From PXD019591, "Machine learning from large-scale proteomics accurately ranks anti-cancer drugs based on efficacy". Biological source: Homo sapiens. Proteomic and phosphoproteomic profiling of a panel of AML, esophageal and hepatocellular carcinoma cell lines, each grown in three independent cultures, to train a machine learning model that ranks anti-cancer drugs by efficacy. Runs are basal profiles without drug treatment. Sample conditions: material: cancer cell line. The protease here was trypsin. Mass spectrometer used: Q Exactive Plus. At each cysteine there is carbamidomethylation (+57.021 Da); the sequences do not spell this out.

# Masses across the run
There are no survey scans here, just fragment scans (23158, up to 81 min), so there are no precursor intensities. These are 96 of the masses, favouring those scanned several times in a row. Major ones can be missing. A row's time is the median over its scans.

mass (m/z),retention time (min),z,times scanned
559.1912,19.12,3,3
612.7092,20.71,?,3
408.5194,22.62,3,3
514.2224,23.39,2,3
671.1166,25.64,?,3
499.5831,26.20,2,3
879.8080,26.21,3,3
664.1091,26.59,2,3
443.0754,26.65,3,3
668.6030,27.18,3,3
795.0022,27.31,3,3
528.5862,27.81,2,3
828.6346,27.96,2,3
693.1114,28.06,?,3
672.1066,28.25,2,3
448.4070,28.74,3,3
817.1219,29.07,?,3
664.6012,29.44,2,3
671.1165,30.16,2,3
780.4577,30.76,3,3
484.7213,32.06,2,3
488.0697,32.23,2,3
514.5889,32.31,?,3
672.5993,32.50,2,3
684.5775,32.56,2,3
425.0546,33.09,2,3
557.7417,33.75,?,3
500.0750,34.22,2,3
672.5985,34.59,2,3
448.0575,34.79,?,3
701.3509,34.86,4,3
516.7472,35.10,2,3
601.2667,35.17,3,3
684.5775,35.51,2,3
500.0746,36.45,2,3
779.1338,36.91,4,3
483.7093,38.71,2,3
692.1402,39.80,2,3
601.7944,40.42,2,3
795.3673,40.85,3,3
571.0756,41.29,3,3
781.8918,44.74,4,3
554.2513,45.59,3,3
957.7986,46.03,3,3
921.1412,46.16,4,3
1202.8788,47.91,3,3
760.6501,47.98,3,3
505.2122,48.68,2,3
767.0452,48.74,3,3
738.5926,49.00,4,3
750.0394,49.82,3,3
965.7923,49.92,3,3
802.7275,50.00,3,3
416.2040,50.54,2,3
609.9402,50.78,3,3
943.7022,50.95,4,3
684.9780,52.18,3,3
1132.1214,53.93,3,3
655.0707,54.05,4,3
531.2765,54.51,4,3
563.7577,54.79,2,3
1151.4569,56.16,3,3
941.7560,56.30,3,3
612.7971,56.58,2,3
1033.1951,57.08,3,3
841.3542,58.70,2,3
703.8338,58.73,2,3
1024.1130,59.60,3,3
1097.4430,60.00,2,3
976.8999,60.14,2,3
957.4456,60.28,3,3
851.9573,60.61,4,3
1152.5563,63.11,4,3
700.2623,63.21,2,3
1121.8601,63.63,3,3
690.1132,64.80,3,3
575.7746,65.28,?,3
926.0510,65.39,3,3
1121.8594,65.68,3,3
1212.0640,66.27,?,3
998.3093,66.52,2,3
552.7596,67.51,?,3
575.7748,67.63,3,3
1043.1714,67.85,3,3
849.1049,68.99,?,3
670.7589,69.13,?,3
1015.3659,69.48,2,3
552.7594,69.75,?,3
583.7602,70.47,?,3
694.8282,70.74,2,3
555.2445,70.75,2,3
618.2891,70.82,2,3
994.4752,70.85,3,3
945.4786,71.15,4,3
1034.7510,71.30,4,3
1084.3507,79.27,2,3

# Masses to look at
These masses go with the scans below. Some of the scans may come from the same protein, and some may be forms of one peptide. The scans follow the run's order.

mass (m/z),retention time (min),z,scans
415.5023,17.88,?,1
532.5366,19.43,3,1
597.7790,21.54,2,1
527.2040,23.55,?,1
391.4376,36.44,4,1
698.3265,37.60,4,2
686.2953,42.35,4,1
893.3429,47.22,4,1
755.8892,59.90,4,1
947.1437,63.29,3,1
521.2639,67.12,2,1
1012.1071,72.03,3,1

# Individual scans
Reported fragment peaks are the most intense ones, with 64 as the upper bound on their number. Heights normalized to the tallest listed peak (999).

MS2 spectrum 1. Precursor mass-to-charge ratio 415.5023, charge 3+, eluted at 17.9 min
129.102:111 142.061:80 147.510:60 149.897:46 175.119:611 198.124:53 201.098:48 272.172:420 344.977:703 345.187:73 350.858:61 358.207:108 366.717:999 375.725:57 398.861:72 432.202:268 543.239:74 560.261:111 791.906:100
ID: KCSQT(+79.97)QCPR
Estimated confidence: 50%
Alternatives: KCS(+79.97)QTQCPR 45%
These differ only in where the modification sits.
Source protein: Protein PML (PML, P29590)
Annotation (first sequence): y(1) (175.119); y(2) (272.172); y(3) (432.202); y(4)-NH3 (543.239); y(4) (560.261)

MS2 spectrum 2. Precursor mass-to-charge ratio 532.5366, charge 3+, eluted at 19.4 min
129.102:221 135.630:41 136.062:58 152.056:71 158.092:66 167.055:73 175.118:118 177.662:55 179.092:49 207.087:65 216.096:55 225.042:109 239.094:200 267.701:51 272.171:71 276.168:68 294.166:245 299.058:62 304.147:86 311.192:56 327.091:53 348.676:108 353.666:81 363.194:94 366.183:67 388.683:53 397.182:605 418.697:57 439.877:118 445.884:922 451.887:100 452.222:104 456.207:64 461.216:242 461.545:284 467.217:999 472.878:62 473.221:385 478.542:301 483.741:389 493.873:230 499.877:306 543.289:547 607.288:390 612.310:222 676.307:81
ID: RHSHS(+79.97)HS(+79.97)PM(+15.99)STR
Estimated confidence: 60%
Alternatives: RHS(+79.97)HSHS(+79.97)PM(+15.99)STR 35%
These differ only in where the modification sits.
Source protein: Transformer-2 protein homolog beta (TRA2B, P62995)
Annotation (first sequence): y(1)-NH3 (158.092); y(1) (175.118); y(2) (276.168); b(2) (294.166); y(5)^2+ (304.147); y(3) (363.194); prec-H3PO4^3+ (499.877); y(5)-CH4SO (543.289); y(5) (607.288); y(6)-H3PO4 (676.307)

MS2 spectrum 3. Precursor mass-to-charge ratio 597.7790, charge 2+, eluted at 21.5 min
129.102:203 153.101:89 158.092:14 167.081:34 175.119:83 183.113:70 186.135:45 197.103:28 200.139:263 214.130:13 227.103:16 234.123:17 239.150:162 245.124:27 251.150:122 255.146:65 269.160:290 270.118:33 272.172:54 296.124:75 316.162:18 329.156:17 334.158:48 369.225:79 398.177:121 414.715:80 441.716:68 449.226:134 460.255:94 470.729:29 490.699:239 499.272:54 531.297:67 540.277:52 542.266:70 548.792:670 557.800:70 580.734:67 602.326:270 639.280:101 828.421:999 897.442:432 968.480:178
ID: KAS(+79.97)PEAASTPR
Estimated confidence: 99%
Source protein: Protein PML (PML, P29590)
Annotation: y(1)-NH3 (158.092); y(1) (175.119); b(2)-NH3 (183.113); b(2) (200.139); int(PE) (227.103); y(2)-NH3 (255.146); b(3)-H3PO4 (269.160); y(2) (272.172); y(8)^2+ (414.715); y(9)-H3PO4^2+ (449.226); y(4) (460.255); prec-H3PO4^2+ (548.792); y(6) (602.326); y(8) (828.421); y(9)-H3PO4 (897.442); y(10)-H3PO4 (968.480)

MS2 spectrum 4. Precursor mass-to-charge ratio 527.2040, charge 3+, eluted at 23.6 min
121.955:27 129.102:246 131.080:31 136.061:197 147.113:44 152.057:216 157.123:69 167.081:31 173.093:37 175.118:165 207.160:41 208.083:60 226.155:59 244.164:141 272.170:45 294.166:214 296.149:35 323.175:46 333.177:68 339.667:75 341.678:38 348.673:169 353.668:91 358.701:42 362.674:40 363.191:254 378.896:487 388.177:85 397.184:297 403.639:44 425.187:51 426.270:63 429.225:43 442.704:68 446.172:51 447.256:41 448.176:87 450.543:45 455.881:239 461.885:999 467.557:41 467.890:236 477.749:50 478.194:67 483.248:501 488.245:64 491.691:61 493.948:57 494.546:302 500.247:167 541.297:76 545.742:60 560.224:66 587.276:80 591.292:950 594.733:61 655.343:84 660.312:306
ID: RHS(+79.97)HSHS(+79.97)PMSTR
Estimated confidence: 98%
Source protein: Transformer-2 protein homolog beta (TRA2B, P62995)
Annotation: y(1) (175.118); b(2) (294.166); y(5)^2+ (296.149); b(6)-H3PO4^2+ (362.674); y(3) (363.191); y(8)-H3PO4^2+ (442.704); b(7)-H3PO4^2+ (446.172); y(7)^2+ (448.176); y(8)^2+ (491.691); prec-H3PO4^3+ (494.546); b(4)-H3PO4 (500.247); y(9)^2+ (560.224); b(5)-H3PO4 (587.276); y(5) (591.292); y(10)-H3PO4^2+ (594.733); y(6)-H3PO4 (660.312)

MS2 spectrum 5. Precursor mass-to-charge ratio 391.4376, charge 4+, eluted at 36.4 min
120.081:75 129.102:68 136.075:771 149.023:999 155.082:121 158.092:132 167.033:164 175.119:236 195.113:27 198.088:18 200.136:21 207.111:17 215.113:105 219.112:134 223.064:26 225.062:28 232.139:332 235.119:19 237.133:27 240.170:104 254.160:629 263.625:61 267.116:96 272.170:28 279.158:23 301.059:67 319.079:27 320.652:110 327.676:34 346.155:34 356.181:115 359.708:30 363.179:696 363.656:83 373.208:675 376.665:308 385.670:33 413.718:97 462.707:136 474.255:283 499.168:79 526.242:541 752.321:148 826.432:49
ID: RPHT(+79.97)PTPGIYMGR
Estimated confidence: 90%
Alternatives: RPHTPT(+79.97)PGIYMGR 10%
These differ only in where the modification sits.
Source protein: Transformer-2 protein homolog beta (TRA2B, P62995)
Annotation (first sequence): imm. Y (136.075); int(PG) (155.082); y(1)-NH3 (158.092); y(1) (175.119); y(2)-NH3 (215.113); y(2) (232.139); int(PH) (235.119); b(2)-NH3 (237.133); b(2) (254.160); y(4)^2+ (263.625); int(HT(+79.97)) (319.079); y(3)-NH3 (346.155); y(3) (363.179); b(3)-H2O (373.208); b(6)-H2O^2+ (376.665); b(6)^2+ (385.670); b(8)-H3PO4^2+ (413.718); b(8)^2+ (462.707); b(4)-H3PO4 (474.255); y(4) (526.242); b(6)-H2O (752.321); b(8)-H3PO4 (826.432)

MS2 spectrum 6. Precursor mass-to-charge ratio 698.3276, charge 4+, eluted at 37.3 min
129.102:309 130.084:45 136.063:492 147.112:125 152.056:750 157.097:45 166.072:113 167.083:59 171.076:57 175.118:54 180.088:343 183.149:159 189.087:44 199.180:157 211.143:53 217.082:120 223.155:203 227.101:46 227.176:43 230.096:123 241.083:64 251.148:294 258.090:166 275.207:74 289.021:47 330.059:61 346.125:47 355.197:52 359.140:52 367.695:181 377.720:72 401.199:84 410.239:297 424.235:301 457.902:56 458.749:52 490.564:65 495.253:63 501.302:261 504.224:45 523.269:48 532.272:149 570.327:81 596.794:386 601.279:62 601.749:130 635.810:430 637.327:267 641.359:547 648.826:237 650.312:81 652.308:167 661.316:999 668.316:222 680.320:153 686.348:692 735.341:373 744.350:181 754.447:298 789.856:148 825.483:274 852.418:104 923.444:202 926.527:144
ID: HIKEEPLSEEEPCTSTAIAS(+79.97)PEKK
Estimated confidence: 99%
Source protein: Nucleolar protein 58 (NOP58, Q9Y2X3)
Annotation: y(1)-H2O (129.102); y(1)-NH3 (130.084); y(1) (147.112); int(TS-H2O) (171.076); int(PL-CO) (183.149); int(TS) (189.087); int(PL) (211.143); int(SE) (217.082); a(2) (223.155); int(EP) (227.101); int(PC-CO) (230.096); b(2) (251.148); int(PC) (258.090); y(2) (275.207); int(SEE) (346.125); int(PEK) (355.197); b(6)^2+ (367.695); y(7)-H3PO4^2+ (377.720); b(7)^2+ (424.235); b(8)-H2O^2+ (458.749); y(13)^3+ (490.564); y(4) (501.302); b(9)-H2O^2+ (523.269); b(9)^2+ (532.272); y(5)-H3PO4 (570.327); b(10)^2+ (596.794); b(5) (637.327); y(6)-H3PO4 (641.359); b(11)-H2O^2+ (652.308); b(11)^2+ (661.316); y(13)-H3PO4^2+ (686.348); y(13)^2+ (735.341); y(7)-H3PO4 (754.447); b(13)^2+ (789.856); y(8)-H3PO4 (825.483); y(7) (852.418); y(9)-H3PO4 (926.527)

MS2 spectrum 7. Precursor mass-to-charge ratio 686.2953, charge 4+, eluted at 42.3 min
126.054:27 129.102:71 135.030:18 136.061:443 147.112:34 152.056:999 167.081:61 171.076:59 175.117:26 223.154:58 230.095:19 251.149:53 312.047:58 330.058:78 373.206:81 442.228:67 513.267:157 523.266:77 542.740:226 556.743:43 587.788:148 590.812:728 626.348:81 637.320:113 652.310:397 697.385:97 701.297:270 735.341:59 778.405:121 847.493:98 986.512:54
Compared with scan 6, the neutral mass is about 48.13 Da lighter. Recurring here: that scan's b(2), b(5) and y(1).
ID: HIKEEPLS(+79.97)EEEPCTSTAIAS(+79.97)PEK
Estimated confidence: 99%
Source protein: Nucleolar protein 58 (NOP58, Q9Y2X3)
Annotation: y(1)-H2O (129.102); y(1) (147.112); a(2) (223.154); b(2) (251.149); y(3) (373.206); y(4)-H3PO4 (442.228); y(5)-H3PO4 (513.267); b(9)-H3PO4^2+ (523.266); y(10)^2+ (542.740); b(10)-H3PO4^2+ (587.788); y(6)-H3PO4 (626.348); b(5) (637.320); b(11)-H3PO4^2+ (652.310); y(7)-H3PO4 (697.385); b(11)^2+ (701.297); y(10)-H3PO4 (986.512)

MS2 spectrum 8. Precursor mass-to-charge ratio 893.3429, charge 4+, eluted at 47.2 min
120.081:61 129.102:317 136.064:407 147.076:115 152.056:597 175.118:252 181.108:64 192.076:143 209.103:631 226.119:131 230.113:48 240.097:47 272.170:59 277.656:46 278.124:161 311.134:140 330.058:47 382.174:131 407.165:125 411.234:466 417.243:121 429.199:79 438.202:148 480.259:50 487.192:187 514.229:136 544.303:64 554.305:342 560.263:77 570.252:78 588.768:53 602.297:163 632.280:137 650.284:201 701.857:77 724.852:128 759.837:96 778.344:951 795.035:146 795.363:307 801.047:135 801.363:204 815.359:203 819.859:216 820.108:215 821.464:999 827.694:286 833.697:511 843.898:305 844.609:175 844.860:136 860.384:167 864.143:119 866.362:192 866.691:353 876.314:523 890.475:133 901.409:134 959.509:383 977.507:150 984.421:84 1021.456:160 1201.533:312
ID: AHS(+79.97)EKDQPPFGDS(+79.97)DDS(+79.97)VEADKSS(+79.97)PGIHLER
Estimated confidence: 90%
Alternatives: AHS(+79.97)EKDQPPFGDS(+79.97)DDS(+79.97)VEADKS(+79.97)SPGIHLER 5%
These differ only in where the modification sits.
Source protein: Mediator of DNA damage checkpoint protein 1 (MDC1, Q14676)
Annotation (first sequence): imm. F (120.081); y(1) (175.118); a(2) (181.108); b(2) (209.103); int(QP) (226.119); y(4)^2+ (277.656); b(3)-H3PO4 (278.124); b(4)-H3PO4 (407.165); y(7)^2+ (411.234); y(3) (417.243); b(8)-H3PO4^2+ (438.202); b(8)^2+ (487.192); int(PPFGD) (514.229); y(4) (554.305); b(10)-H3PO4^2+ (560.263); b(11)-H3PO4^2+ (588.768); y(10)^2+ (602.297); b(6)-H3PO4 (650.284); b(7)-H3PO4 (778.344); y(7) (821.464); y(15)-H3PO4^2+ (843.898); b(7) (876.314); y(8)-H3PO4 (890.475); y(16)-H3PO4^2+ (901.409); y(9)-H3PO4 (977.507)

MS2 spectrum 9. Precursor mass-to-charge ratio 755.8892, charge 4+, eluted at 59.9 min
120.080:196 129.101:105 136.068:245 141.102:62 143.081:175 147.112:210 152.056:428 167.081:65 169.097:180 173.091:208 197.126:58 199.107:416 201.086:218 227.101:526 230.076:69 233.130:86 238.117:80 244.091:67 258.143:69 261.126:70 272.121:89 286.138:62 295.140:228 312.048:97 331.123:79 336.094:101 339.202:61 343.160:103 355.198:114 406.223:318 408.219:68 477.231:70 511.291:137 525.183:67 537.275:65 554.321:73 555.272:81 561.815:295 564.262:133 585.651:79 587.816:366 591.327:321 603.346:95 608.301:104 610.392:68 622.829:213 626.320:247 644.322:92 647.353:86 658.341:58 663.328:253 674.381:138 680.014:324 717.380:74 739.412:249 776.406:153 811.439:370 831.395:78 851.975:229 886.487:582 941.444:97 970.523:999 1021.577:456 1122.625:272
ID: AAESLTAIPEPAS(+79.97)PQLLETPIHASQIQK
Estimated confidence: 90%
Source protein: Mediator of DNA damage checkpoint protein 1 (MDC1, Q14676)
Annotation: y(1)-H2O (129.101); int(PA-CO) (141.102); b(2) (143.081); y(1) (147.112); int(PA) (169.097); int(TA) (173.091); int(TP) (199.107); int(AE) (201.086); int(PE) (227.101); y(2)-NH3 (258.143); b(3) (272.121); int(PAS(+79.97)) (336.094); int(PQL) (339.202); y(7)^2+ (406.223); y(9)^2+ (511.291); b(6)-H2O (555.272); y(10)^2+ (561.815); y(5) (603.346); b(7) (644.322); y(6) (674.381); y(18)^3+ (680.014); y(7) (811.439); y(15)^2+ (851.975); y(16)-H3PO4^2+ (886.487); y(18)-H3PO4^2+ (970.523); y(9) (1021.577); y(10) (1122.625)

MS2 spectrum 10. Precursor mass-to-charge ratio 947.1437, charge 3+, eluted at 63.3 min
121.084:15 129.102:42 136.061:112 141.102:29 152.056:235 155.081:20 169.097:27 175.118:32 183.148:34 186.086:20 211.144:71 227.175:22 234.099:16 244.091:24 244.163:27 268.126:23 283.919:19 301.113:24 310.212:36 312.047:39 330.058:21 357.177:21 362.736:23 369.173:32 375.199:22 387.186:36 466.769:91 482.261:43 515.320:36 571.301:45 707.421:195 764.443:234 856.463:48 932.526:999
ID: no confident match

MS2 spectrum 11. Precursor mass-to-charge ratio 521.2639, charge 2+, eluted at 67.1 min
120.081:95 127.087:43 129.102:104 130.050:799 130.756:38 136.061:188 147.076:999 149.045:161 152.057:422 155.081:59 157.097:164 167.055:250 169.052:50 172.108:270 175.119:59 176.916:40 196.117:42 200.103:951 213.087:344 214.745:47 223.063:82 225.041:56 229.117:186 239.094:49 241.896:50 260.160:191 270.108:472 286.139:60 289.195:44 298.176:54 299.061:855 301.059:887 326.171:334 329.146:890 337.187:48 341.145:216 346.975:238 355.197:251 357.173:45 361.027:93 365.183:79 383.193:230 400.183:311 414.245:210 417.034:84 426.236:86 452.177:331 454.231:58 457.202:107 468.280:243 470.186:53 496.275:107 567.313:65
ID: (+43.01)-GVEAGPDLLQ
Estimated confidence: 90%
Source protein: Isoform 3 of Heterogeneous nuclear ribonucleoprotein Q (SYNCRIP, O60506-3) (or a close relative)
Annotation: y(1)-NH3 (130.050); y(1) (147.076); a(2) (172.108); b(2) (200.103); y(2) (260.160); int(GPD) (270.108); int(PDL) (326.171); b(3) (329.146); int(AGPD) (341.145); int(GPDL) (383.193); b(4) (400.183); b(5) (457.202); y(5)-H2O (567.313)

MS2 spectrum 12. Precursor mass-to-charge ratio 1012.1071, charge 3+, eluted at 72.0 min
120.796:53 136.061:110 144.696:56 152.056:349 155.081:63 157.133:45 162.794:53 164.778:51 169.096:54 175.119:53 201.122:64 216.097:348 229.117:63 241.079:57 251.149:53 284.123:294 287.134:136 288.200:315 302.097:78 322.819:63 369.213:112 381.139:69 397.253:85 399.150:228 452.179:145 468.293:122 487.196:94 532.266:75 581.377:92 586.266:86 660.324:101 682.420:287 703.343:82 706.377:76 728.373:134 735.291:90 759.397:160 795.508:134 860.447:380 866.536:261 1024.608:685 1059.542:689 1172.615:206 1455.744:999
ID: SQAS(+79.97)MVINS(+79.97)DTDDEEEVSAALTLAHLK
Estimated confidence: 45%
Alternatives: SQAS(+79.97)MVINSDT(+79.97)DDEEEVSAALTLAHLK 25%; SQASMVINS(+79.97)DT(+79.97)DDEEEVSAALTLAHLK 15%
These differ only in where the modification sits.
Source protein: Mediator of DNA damage checkpoint protein 1 (MDC1, Q14676)
Annotation (first sequence): b(2) (216.097); b(3) (287.134); y(3) (397.253); y(4) (468.293); b(5)-H3PO4 (487.196); y(5) (581.377); b(6)-H3PO4 (586.266); y(6) (682.420); y(7) (795.508); y(8) (866.536); y(10) (1024.608)

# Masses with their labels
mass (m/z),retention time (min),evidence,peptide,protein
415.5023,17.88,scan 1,KCSQT(+79.97)QCPR (site uncertain),PML
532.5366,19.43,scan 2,RHSHS(+79.97)HS(+79.97)PM(+15.99)STR (site uncertain),TRA2B
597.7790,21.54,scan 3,KAS(+79.97)PEAASTPR,PML
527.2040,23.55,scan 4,RHS(+79.97)HSHS(+79.97)PMSTR,TRA2B
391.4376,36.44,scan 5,RPHT(+79.97)PTPGIYMGR (site uncertain),TRA2B
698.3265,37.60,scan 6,HIKEEPLSEEEPCTSTAIAS(+79.97)PEKK,NOP58
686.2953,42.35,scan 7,HIKEEPLS(+79.97)EEEPCTSTAIAS(+79.97)PEK,NOP58
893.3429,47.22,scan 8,AHS(+79.97)EKDQPPFGDS(+79.97)DDS(+79.97)VEADKSS(+79.97)PGIHLER (site uncertain),MDC1
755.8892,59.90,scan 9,AAESLTAIPEPAS(+79.97)PQLLETPIHASQIQK,MDC1
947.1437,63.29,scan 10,not assigned,-
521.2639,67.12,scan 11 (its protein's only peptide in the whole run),(+43.01)-GVEAGPDLLQ,SYNCRIP (or a close relative) (rests on one peptide)
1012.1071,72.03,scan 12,SQAS(+79.97)MVINS(+79.97)DTDDEEEVSAALTLAHLK (site uncertain),MDC1

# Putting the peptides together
- Scans 1 and 3: 2 peptides of Protein PML (PML, P29590). These scans cover residues 401-411 and 478-486 of its 882 residues.
- Scans 2, 4 and 5: 2 peptides of Transformer-2 protein homolog beta (TRA2B, P62995). These scans cover residues 93-104 and 198-210 of its 288 residues.
- Scans 6 and 7: 2 peptides of Nucleolar protein 58 (NOP58, Q9Y2X3). These scans cover residues 495-518 of its 529 residues.
- Scans 8, 9 and 12: 3 peptides of Mediator of DNA damage checkpoint protein 1 (MDC1, Q14676). These scans cover residues 394-420, 483-512 and 1763-1790 of its 2089 residues.